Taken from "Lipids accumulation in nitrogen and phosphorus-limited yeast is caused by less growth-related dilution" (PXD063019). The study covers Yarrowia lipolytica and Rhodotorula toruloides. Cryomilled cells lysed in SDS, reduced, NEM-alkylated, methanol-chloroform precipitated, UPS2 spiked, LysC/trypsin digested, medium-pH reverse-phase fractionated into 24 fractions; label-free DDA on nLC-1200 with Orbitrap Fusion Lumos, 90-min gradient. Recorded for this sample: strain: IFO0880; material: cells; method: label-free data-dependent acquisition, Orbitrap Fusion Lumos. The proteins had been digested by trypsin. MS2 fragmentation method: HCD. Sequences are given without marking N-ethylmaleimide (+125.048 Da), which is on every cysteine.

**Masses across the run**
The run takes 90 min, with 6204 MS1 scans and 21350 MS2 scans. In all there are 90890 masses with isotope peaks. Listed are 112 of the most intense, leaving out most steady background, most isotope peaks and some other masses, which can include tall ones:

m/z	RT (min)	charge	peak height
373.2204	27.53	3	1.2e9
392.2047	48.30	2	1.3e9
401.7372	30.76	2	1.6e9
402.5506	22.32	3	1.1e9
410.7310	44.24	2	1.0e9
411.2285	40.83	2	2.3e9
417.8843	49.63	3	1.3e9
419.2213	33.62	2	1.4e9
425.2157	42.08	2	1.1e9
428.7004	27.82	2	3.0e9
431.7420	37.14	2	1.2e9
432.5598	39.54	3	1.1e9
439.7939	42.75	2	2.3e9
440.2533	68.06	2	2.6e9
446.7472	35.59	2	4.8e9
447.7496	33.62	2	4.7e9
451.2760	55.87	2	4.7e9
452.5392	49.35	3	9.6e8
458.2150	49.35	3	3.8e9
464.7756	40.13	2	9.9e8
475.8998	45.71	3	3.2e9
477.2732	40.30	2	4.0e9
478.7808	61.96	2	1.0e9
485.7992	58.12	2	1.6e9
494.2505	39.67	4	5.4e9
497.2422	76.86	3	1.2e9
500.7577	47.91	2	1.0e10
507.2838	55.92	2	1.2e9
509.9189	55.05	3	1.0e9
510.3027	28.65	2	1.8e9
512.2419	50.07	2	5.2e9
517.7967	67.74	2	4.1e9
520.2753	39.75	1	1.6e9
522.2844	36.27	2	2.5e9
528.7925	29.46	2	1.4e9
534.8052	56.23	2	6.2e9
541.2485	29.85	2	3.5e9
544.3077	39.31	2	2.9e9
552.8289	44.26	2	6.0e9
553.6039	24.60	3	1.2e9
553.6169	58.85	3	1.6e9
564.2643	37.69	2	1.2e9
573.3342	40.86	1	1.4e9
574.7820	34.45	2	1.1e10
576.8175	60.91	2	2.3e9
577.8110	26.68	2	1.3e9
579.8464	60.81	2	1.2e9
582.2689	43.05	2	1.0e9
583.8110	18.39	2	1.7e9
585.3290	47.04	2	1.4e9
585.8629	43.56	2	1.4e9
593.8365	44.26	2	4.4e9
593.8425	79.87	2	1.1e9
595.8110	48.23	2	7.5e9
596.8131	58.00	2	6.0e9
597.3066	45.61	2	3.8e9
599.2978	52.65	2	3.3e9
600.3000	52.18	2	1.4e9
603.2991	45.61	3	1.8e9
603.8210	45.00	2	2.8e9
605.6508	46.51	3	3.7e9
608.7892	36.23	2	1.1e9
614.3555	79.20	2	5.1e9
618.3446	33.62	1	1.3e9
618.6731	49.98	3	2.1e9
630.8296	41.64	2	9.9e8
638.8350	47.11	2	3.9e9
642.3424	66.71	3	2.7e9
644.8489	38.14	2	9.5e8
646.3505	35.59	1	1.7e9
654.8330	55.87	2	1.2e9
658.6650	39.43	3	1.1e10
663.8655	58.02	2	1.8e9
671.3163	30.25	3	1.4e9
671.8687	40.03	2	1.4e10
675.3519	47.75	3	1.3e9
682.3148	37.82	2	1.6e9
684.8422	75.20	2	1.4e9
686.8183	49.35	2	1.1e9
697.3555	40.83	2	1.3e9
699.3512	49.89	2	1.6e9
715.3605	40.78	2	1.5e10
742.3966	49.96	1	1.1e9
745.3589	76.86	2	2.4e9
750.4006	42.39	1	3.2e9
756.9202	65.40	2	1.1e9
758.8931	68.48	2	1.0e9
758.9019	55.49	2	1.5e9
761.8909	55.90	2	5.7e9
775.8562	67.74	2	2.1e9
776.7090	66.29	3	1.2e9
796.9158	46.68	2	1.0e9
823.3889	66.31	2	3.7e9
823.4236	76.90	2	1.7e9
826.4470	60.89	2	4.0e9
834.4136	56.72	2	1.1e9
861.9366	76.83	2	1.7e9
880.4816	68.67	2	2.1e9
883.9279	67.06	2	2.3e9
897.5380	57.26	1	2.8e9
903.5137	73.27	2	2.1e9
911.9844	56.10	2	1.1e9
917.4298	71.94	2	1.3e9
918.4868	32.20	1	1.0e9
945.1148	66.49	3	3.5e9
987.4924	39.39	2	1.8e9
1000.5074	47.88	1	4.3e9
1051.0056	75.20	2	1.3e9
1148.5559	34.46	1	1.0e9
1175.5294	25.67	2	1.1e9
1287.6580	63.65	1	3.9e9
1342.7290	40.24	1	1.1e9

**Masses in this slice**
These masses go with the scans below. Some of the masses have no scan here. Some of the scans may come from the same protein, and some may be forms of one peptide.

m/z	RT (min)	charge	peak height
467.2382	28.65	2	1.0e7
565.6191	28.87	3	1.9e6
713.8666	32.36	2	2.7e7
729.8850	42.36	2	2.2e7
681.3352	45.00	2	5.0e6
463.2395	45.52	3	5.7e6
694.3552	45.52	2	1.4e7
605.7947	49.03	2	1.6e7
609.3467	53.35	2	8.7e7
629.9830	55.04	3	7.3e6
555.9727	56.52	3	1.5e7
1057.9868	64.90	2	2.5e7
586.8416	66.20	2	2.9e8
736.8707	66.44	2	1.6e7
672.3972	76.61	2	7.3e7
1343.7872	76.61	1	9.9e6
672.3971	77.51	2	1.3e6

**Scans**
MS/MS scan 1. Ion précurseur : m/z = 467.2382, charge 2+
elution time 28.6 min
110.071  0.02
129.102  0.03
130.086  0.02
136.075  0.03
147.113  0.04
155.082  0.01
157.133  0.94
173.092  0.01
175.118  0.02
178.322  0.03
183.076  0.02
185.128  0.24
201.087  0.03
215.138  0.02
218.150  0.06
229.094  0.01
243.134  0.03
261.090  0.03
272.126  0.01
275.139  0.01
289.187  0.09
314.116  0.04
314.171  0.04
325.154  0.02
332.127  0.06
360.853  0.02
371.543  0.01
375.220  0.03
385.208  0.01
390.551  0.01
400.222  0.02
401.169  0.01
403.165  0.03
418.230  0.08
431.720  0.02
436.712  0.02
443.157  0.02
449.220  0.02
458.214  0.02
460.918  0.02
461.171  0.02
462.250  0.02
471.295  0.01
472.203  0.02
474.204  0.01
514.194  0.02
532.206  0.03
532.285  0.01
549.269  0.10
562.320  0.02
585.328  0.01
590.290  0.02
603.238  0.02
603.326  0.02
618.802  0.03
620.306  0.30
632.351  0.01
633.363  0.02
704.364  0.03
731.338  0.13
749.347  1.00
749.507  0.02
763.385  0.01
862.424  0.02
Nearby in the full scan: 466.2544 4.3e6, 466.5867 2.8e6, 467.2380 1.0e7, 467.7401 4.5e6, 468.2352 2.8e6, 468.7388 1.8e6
Proposed peptides:
1. AIEAMEAAK (fairly confident)
2. ALEAMEAAK (doubtful)
Source protein: Exonuclease V-a 5' deoxyribonuclease-domain containing protein (AAT19DRAFT_10702, A0A2S9ZZI5)
Fragment ions (best match):
749.35 y7
157.13 a2
620.31 y6
185.13 b2
731.34 y7-H2O
549.27 y5
289.19 y3
418.23 y4
218.15 y2
332.13 int(EAM)
314.17 b3
314.12 int(EAM-H2O)
147.11 y1
129.10 y1-H2O
261.09 int(ME)
243.13 int(IE)
403.17 int(AMEA)
201.09 int(EA)
461.17 int(EAME)
400.22 y4-H2O
130.09 y1-NH3
431.72 y8 2+
215.14 int(IE-CO)
862.42 y8
183.08 int(EA-H2O)
275.14 y5 2+
385.21 b4
272.13 int(EAA)
173.09 int(EA-CO)

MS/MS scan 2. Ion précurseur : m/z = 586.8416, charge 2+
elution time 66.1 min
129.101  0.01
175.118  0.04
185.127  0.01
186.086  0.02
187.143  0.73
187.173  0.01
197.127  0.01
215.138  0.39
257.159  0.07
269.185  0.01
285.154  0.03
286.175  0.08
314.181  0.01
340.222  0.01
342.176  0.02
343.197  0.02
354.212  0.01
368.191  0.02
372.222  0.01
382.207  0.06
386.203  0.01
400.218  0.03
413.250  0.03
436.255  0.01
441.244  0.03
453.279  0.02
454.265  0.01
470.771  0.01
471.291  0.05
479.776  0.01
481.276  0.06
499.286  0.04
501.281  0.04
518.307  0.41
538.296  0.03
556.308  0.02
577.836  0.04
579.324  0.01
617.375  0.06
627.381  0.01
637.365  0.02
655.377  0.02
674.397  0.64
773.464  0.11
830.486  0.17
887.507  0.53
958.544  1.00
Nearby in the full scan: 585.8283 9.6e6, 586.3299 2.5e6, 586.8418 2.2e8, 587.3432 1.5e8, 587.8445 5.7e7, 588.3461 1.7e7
Proposed peptides:
1. TLAGGVGVPFVR (confident)
Source protein: non-specific serine/threonine protein kinase (RHTO0S_08e02432g, A0A061B0U4)
Fragment ions:
958.54 y10
187.14 a2
674.40 y6
887.51 y9
518.31 y4
215.14 b2
830.49 y8
773.46 y7
286.18 b3
257.16 y2-NH3
617.38 y5
382.21 b5-H2O
481.28 b6-H2O
471.29 a6
175.12 y1
577.84 prec-H2O 2+
501.28 y4-NH3
499.29 b6
400.22 b5
285.15 int(AGGV)
538.30 b7-H2O
637.37 b8-H2O
343.20 b4
655.38 b8
556.31 b7
186.09 int(AGG)
197.13 b2-H2O
627.38 a8
185.13 int(LA)
372.22 a5
479.78 y10 2+

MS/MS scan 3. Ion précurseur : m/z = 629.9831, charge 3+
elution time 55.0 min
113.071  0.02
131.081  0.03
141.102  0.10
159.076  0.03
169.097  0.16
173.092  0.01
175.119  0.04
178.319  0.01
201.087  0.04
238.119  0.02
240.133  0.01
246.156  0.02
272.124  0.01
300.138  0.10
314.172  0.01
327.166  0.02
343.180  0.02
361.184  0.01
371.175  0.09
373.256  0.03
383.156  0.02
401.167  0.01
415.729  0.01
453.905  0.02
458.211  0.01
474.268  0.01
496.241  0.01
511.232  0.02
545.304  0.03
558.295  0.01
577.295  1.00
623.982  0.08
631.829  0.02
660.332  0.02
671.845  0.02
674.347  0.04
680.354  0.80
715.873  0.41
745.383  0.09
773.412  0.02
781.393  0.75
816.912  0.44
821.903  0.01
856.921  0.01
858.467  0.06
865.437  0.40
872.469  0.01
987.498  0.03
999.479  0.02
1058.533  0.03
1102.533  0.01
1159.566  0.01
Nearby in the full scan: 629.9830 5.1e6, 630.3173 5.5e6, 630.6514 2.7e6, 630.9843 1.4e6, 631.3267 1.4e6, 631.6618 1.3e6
Proposed peptides:
1. GTPAMAPFVGEEGRDVVR (confident)
Source protein: RSC complex subunit Rsc9 (AAT19DRAFT_14188, A0A2T0AB17)
Fragment ions:
577.30 y16 3+
680.35 y12 2+
781.39 y14 2+
816.91 y15 2+
715.87 y13 2+
865.44 y16 2+
169.10 int(PA)
300.14 int(PAM)
141.10 int(PA-CO)
371.18 int(PAMA)
623.98 prec-H2O 3+
175.12 y1
131.08 a2
159.08 b2
373.26 y3
511.23 b6-H2O
671.85 y12-NH3 2+
631.83 y11 2+
238.12 b3-H2O
999.48 y9-NH3
327.17 b4
314.17 int(DVV)
558.30 y10 2+
458.21 b5
415.73 y7 2+
856.92 y16-NH3 2+

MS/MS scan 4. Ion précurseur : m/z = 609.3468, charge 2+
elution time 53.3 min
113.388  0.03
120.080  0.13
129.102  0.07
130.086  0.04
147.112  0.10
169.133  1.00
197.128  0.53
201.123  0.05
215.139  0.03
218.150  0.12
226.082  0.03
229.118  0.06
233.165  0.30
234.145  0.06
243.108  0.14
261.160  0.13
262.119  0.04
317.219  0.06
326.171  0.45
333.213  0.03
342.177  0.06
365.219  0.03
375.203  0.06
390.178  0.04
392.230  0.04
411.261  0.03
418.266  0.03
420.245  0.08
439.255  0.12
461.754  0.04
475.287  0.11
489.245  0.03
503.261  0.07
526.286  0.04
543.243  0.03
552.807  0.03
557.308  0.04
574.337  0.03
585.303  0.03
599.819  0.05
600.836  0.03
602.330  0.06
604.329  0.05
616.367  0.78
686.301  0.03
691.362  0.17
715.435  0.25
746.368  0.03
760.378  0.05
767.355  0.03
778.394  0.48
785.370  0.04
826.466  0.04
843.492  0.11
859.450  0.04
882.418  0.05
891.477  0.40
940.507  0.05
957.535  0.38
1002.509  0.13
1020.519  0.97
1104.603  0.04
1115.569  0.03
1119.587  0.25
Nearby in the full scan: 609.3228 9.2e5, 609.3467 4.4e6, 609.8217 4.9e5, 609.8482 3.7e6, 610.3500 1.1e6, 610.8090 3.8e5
Proposed peptides:
1. LFNQVPVSVSK (confident)
Source protein: NAD(+) diphosphatase (FGENESH: predicted gene_2.462, A0A0K3C9V2)
Fragment ions:
616.37 y6
957.54 y9
233.17 a2
715.44 y7
120.08 immonium F
261.16 b2
843.49 y8
147.11 y1
420.25 y4
503.26 b4
129.10 y1-H2O
602.33 b5
342.18 int(NQV)
375.20 b3
234.15 y2
940.51 y9-NH3
390.18 int(FNQ)
1104.60 y10
130.09 y1-NH3
826.47 y8-NH3
600.84 prec-NH3 2+
585.30 b5-NH3
489.25 int(FNQV)
552.81 y10 2+
333.21 y3
574.34 a5

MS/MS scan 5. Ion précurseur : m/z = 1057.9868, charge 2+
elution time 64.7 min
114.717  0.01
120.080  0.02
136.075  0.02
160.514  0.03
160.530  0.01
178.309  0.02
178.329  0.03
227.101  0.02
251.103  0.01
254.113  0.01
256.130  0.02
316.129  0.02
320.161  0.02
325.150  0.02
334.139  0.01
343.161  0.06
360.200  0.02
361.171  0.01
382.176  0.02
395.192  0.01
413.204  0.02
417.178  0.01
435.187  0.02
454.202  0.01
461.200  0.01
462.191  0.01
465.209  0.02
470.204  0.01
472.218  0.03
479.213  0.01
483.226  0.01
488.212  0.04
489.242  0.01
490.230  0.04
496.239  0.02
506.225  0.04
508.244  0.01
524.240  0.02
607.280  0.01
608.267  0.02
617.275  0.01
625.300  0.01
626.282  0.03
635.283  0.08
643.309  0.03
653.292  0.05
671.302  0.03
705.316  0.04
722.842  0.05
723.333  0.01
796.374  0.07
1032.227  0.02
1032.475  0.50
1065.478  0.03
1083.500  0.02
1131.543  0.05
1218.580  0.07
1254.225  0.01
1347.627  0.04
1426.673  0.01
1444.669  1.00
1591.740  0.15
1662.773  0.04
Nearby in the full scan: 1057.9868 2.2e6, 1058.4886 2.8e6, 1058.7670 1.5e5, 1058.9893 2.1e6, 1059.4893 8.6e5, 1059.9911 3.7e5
Proposed peptides:
1. YSTTAFPESVPMVSEEGGAR (confident)
Source protein: RSC complex subunit Rsc9 (AAT19DRAFT_14188, A0A2T0AB17)
Fragment ions:
1444.67 y14
1032.48 y10
1591.74 y15
1218.58 y12
796.37 y15 2+
722.84 y14 2+
653.29 b6-H2O
1131.54 y11
1662.77 y16
506.23 b5-H2O
1347.63 y13
705.32 y7
671.30 b6
472.22 y5-NH3
643.31 a6
1065.48 b10-H2O
136.08 immonium Y
496.24 a5
360.20 y4
524.24 b5
1083.50 b10
320.16 int(TAF)
413.20 int(PESV)
227.10 int(PE)
120.08 immonium F
435.19 b4-H2O
361.17 int(STTA)
1426.67 y14-H2O
489.24 y5
251.10 b2
334.14 b3-H2O
461.20 int(FPES)

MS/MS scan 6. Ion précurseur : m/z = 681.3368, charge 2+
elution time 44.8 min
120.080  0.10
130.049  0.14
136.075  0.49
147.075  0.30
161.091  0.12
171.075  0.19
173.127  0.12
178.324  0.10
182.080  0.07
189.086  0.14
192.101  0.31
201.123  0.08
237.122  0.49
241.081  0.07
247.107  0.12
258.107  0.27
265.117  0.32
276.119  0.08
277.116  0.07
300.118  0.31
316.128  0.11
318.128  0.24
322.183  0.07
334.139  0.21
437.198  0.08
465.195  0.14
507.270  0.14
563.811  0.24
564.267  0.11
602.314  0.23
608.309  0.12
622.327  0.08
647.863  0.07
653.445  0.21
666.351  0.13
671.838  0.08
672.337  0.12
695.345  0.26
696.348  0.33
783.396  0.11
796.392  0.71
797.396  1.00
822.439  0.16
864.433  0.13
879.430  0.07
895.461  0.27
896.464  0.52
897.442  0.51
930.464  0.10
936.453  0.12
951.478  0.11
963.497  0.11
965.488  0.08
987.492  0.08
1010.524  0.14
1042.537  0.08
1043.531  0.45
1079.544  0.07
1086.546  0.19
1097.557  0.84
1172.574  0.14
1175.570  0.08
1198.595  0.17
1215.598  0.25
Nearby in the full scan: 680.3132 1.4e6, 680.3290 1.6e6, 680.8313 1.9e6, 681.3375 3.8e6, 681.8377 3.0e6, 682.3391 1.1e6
Proposed peptides:
1. YTSINTHLGVEQ (confident)
Source protein: non-specific serine/threonine protein kinase (RHTO0S_08e02432g, A0A061B0U4)
Fragment ions:
1097.56 y10
897.44 y8
237.12 a2
136.08 immonium Y
265.12 b2
147.08 y1
258.11 y2-H2O
1215.60 b11
334.14 b3-H2O
1086.55 b10
1198.60 y11
1010.52 y9
130.05 y1-NH3
672.34 prec-H2O 2+
608.31 b11 2+
247.11 b2-H2O
783.40 y7
930.46 b8
987.49 b9
276.12 y2
879.43 y8-H2O
1079.54 y10-H2O

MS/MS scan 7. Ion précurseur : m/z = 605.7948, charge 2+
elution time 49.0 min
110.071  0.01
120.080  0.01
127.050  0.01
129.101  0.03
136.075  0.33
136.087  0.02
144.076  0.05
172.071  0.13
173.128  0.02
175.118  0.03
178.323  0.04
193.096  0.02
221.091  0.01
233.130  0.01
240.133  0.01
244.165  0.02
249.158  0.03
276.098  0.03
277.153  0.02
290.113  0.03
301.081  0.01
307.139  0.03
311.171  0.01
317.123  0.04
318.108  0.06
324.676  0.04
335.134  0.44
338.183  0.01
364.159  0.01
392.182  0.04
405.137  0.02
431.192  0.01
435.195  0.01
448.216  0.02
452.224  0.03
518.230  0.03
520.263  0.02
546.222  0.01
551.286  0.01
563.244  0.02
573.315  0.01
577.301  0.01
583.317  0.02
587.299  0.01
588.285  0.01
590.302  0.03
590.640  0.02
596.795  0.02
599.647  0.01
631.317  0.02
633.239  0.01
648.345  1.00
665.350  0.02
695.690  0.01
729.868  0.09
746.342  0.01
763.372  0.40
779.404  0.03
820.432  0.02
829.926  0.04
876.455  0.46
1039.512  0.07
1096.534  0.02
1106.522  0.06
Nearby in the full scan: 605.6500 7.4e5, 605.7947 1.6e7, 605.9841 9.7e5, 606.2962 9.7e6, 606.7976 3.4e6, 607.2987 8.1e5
Proposed peptides:
1. NGYLDPVNYR (confident)
Source protein: GMC oxidoreductase (Rt10032_c02g1063, A0A511KAS5)
Fragment ions:
648.35 y5
876.46 y7
335.13 b3
763.37 y6
136.08 immonium Y
172.07 b2
1039.51 y8
318.11 b3-NH3
144.08 a2
317.12 b3-H2O
324.68 y5 2+
392.18 int(YLD)
452.22 y3
175.12 y1
307.14 a3
249.16 int(YL-CO)
631.32 y5-NH3
448.22 b4
1096.53 y9
563.24 b5
596.80 prec-H2O 2+
193.10 int(GY-CO)
277.15 int(YL)
520.26 y8 2+
221.09 int(GY)
338.18 y2
746.34 y6-NH3
431.19 b4-NH3
311.17 int(PVN)
435.20 y3-NH3
551.29 y4
546.22 b5-NH3

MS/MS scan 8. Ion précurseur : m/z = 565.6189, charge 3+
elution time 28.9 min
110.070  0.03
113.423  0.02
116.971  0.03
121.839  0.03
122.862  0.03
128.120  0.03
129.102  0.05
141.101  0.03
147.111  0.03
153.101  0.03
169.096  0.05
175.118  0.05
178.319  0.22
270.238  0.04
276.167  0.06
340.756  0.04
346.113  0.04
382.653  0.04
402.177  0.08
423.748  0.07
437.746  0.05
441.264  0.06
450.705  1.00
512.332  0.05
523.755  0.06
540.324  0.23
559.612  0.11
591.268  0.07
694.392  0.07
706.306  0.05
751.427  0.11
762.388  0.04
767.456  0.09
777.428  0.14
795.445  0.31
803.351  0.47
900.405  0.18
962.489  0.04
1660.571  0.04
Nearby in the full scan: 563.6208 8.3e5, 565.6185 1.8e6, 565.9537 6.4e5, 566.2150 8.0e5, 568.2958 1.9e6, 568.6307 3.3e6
Proposed peptides:
1. QRGVVPGTPPDGEETR (confident)
Source protein: RHTO0S13e03466g1_1 (RHTO0S_13e03466g, A0A061BAF9)
Fragment ions:
450.71 y8 2+
803.35 y7
795.45 b8
540.32 b5
900.41 y8
777.43 b8-H2O
559.61 prec-H2O 3+
767.46 a8
402.18 y7 2+
694.39 b7
591.27 y5
276.17 y2
441.26 b4
706.31 y6
175.12 y1
512.33 a5
437.75 b9-H2O 2+

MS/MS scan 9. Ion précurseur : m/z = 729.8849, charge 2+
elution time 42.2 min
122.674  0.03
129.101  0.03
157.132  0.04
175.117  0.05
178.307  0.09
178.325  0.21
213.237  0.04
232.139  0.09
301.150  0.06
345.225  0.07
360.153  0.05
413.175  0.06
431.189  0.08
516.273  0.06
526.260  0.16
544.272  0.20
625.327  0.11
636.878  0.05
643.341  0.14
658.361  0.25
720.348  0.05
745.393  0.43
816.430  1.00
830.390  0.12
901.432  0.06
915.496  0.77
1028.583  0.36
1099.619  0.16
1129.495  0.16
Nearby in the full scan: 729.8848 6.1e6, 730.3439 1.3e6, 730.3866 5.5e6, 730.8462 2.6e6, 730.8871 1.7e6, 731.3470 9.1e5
Proposed peptides:
1. GASGSALVASGNAAIGR (confident)
Source protein: RSC complex subunit Rsc9 (AAT19DRAFT_14188, A0A2T0AB17)
Fragment ions:
816.43 y9
915.50 y10
745.39 y8
1028.58 y11
658.36 y7
544.27 b7
1099.62 y12
526.26 b7-H2O
643.34 b8
625.33 b8-H2O
232.14 y2
431.19 b6
345.23 y3
516.27 a7
413.18 b6-H2O
360.15 b5
175.12 y1

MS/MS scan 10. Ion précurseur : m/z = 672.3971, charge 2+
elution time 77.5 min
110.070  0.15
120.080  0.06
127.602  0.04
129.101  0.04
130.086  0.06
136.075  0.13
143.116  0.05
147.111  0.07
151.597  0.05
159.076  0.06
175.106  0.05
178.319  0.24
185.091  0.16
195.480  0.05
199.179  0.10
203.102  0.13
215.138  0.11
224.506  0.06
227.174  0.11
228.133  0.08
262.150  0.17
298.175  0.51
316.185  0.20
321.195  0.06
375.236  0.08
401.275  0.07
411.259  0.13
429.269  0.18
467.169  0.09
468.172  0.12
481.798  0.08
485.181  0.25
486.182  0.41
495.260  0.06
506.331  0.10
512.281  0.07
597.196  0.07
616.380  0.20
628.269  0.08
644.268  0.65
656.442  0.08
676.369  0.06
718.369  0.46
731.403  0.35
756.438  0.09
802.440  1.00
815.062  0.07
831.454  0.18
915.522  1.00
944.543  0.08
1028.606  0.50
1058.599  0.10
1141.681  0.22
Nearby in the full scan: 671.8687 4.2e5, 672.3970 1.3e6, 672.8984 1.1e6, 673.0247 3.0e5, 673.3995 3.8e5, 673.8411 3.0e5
Proposed peptides:
1. TTLLLADQLISR (confident)
Source protein: non-specific serine/threonine protein kinase (RHTO0S_08e02432g, A0A061B0U4)
Fragment ions:
915.52 y8
802.44 y7
298.18 b3-H2O
1028.61 y9
731.40 y6
1141.68 y10
616.38 y5
316.19 b3
429.27 b4
262.15 y2
185.09 b2-H2O
203.10 b2
411.26 b4-H2O
227.17 int(LL)
215.14 int(TL)
199.18 int(LL-CO)
375.24 y3
401.28 a4
175.11 a2

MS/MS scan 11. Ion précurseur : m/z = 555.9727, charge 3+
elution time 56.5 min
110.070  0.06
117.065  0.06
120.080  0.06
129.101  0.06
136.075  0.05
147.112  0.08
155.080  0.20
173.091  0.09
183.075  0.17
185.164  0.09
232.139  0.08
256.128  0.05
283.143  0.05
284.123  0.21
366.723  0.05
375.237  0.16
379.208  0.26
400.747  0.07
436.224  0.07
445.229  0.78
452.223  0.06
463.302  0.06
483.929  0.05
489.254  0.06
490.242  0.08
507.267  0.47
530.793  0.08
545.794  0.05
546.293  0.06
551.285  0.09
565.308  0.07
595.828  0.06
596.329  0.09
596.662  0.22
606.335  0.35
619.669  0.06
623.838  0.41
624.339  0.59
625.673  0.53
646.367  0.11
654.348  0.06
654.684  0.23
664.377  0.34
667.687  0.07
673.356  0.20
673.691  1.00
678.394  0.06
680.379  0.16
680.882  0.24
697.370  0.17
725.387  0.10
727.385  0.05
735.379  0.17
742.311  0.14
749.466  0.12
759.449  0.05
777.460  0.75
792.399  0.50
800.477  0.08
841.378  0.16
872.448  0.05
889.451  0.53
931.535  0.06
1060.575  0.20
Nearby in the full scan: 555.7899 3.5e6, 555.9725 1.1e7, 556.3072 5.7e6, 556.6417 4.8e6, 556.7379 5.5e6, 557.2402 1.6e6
Proposed peptides:
1. VILHSNLPGEVQFGR (confident)
Source protein: UPF0183 domain protein (FGENESH: predicted gene_11.257, A0A0K3CN54)
Fragment ions:
445.23 y8 2+
777.46 b7
889.45 y8
792.40 y7
507.27 y4
606.34 y5
664.38 b6
379.21 y3
284.12 int(PGE)
155.08 int(PG)
1060.58 b10
735.38 y6
749.47 a7
646.37 b6-H2O
185.16 a2
232.14 y2
530.79 b10 2+
490.24 y4-NH3
436.22 y8-H2O 2+
110.07 immonium H
120.08 immonium F
452.22 int(LHSN)
463.30 b4
931.54 b9
489.25 y4-H2O
727.39 y13 2+
759.45 b7-H2O

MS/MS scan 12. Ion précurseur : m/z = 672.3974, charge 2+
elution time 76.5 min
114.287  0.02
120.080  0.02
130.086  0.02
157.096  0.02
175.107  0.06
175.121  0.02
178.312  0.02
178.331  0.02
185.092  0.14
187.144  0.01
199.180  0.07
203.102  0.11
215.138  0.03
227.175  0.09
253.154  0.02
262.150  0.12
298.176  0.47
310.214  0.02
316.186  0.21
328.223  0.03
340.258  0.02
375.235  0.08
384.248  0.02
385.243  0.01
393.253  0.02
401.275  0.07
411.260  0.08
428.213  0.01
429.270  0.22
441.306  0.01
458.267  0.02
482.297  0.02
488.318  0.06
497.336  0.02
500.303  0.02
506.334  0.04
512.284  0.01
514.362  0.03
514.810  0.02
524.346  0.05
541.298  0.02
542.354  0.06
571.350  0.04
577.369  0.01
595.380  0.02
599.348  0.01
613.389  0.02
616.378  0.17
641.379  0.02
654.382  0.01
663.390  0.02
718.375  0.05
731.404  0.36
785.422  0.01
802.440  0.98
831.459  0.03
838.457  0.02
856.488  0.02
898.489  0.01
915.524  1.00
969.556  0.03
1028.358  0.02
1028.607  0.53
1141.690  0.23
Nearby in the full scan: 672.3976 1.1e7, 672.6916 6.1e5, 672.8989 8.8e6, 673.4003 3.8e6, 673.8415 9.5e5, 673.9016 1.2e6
Same precursor as scan 10. Recurring here: scan 10's y2, y3, y5, y6, y7, y8, y9 and y10.
Proposed peptides:
1. TTLLLADQLISR (confident)
Source protein: non-specific serine/threonine protein kinase (RHTO0S_08e02432g, A0A061B0U4)
Fragment ions:
915.52 y8
802.44 y7
1028.61 y9
298.18 b3-H2O
731.40 y6
1141.69 y10
429.27 b4
316.19 b3
616.38 y5
185.09 b2-H2O
262.15 y2
203.10 b2
227.18 int(LL)
375.24 y3
411.26 b4-H2O
199.18 int(LL-CO)
401.28 a4
542.35 b5
175.11 a2
488.32 y4
524.35 b5-H2O
571.35 y10 2+
328.22 int(TLL)
514.36 a5
215.14 int(TL)
969.56 b9
595.38 b6-H2O
613.39 b6
514.81 y9 2+
663.39 prec-H2O 2+
458.27 y8 2+
175.12 y1
340.26 int(LLL)
310.21 int(TLL-H2O)
428.21 int(LADQ)
441.31 int(TLLL)
599.35 y5-NH3
785.42 y7-NH3
187.14 int(TL-CO)

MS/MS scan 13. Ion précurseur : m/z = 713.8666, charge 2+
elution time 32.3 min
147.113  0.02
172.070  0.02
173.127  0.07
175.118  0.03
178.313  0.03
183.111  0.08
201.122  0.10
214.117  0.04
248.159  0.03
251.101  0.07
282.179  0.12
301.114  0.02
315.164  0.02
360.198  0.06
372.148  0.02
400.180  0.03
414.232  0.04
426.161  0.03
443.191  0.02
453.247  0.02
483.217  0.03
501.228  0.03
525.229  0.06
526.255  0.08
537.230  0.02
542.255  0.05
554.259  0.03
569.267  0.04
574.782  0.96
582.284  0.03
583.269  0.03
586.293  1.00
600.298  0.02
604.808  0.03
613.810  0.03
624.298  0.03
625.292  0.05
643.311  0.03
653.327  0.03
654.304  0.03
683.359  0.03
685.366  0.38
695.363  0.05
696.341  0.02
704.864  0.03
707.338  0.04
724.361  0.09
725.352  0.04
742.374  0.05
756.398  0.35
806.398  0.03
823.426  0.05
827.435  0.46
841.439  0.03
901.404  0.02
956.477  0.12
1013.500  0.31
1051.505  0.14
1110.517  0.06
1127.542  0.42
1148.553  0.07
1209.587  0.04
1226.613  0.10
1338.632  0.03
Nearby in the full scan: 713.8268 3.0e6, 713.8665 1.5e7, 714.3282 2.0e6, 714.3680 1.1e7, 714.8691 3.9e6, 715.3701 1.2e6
Proposed peptides:
1. VTVNGEAAVPEGQR (confident)
Source protein: Uncharacterized protein (FGENESH: predicted gene_2.374, A0A0K3C6Q1)
Fragment ions:
586.29 y5
827.44 y8
1127.54 y11
685.37 y6
756.40 y7
1013.50 y10
282.18 b3-H2O
956.48 y9
1226.61 y12
201.12 b2
724.36 b8-H2O
183.11 b2-H2O
173.13 a2
360.20 y3
1110.52 y11-NH3
823.43 b9-H2O
742.37 b8
214.12 int(VN)
1209.59 y12-NH3
414.23 b4
569.27 y5-NH3
725.35 b8-NH3
704.86 prec-H2O 2+
653.33 b7-H2O
604.81 y12-H2O 2+
582.28 b6-H2O
175.12 y1
654.30 b7-NH3
613.81 y12 2+
583.27 b6-NH3
841.44 b9
400.18 int(VNGE)
372.15 int(NGEA)
315.16 int(TVN)
301.11 int(NGE)
453.25 b5-H2O
172.07 int(NG)
600.30 b6

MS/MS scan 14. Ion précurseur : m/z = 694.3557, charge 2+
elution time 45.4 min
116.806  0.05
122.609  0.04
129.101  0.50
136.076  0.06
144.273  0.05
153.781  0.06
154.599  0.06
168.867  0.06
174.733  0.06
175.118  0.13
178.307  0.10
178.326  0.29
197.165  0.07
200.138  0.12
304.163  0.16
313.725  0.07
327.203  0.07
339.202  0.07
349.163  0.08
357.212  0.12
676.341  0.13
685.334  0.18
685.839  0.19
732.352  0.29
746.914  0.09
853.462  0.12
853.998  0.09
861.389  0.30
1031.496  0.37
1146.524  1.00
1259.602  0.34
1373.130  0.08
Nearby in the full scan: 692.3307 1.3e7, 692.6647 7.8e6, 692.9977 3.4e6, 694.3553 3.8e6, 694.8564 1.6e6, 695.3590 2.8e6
Proposed peptides:
1. KIDGLEGLEEER (confident)
Source protein: BY PROTMAP: gi|342319710|gb|EGU11657.1| Small nucleolar ribonucleoprotein complex subunit Utp14 [Rhodotorula glutinis ATCC 204091] (FGENESH: predicted gene_6.361, A0A0K3CF46)
Fragment ions:
1146.52 y10
1031.50 y9
1259.60 y11
861.39 y7
732.35 y6
685.84 prec-NH3 2+
304.16 y2
175.12 y1
357.21 b3
339.20 b3-H2O

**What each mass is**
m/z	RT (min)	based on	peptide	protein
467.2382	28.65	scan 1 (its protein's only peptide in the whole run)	AIEAMEAAK	Exonuclease V-a 5' deoxyribonuclease-domain containing protein (A0A2S9ZZI5) (rests on one peptide)
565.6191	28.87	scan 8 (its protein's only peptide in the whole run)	QRGVVPGTPPDGEETR	RHTO0S13e03466g1_1 (A0A061BAF9) (rests on one peptide)
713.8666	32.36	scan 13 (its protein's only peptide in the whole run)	VTVNGEAAVPEGQR	Uncharacterized protein (A0A0K3C6Q1) (rests on one peptide)
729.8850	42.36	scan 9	GASGSALVASGNAAIGR	RSC complex subunit Rsc9 (A0A2T0AB17)
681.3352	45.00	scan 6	YTSINTHLGVEQ	non-specific serine/threonine protein kinase (A0A061B0U4)
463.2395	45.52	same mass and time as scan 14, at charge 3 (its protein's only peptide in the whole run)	KIDGLEGLEEER	BY PROTMAP: gi|342319710|gb|EGU11657.1| Small nucleolar ribonucleoprotein complex subunit Utp14 [Rhodotorula glutinis ATCC 204091] (A0A0K3CF46) (rests on one peptide)
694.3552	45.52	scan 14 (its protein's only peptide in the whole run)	KIDGLEGLEEER	BY PROTMAP: gi|342319710|gb|EGU11657.1| Small nucleolar ribonucleoprotein complex subunit Utp14 [Rhodotorula glutinis ATCC 204091] (A0A0K3CF46) (rests on one peptide)
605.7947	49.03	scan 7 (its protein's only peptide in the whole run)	NGYLDPVNYR	GMC oxidoreductase (A0A511KAS5) (rests on one peptide)
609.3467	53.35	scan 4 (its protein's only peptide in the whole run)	LFNQVPVSVSK	NAD(+) diphosphatase (A0A0K3C9V2) (rests on one peptide)
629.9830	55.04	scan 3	GTPAMAPFVGEEGRDVVR	RSC complex subunit Rsc9 (A0A2T0AB17)
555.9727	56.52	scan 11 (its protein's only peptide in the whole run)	VILHSNLPGEVQFGR	UPF0183 domain protein (A0A0K3CN54) (rests on one peptide)
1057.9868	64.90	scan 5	YSTTAFPESVPMVSEEGGAR	RSC complex subunit Rsc9 (A0A2T0AB17)
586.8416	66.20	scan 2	TLAGGVGVPFVR	non-specific serine/threonine protein kinase (A0A061B0U4)
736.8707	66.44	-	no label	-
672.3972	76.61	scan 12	TTLLLADQLISR	non-specific serine/threonine protein kinase (A0A061B0U4)
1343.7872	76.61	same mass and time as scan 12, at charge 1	TTLLLADQLISR	non-specific serine/threonine protein kinase (A0A061B0U4)
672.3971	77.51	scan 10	TTLLLADQLISR	non-specific serine/threonine protein kinase (A0A061B0U4)

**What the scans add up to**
- Scans 2, 6, 10 and 12: 3 peptides of non-specific serine/threonine protein kinase (RHTO0S_08e02432g, A0A061B0U4). These scans cover residues 58-69, 104-115 and 179-190 of its 379 residues.
- Scans 3, 5 and 9: 3 peptides of RSC complex subunit Rsc9 (AAT19DRAFT_14188, A0A2T0AB17). These scans cover residues 126-143, 467-486 and 650-666 of its 765 residues.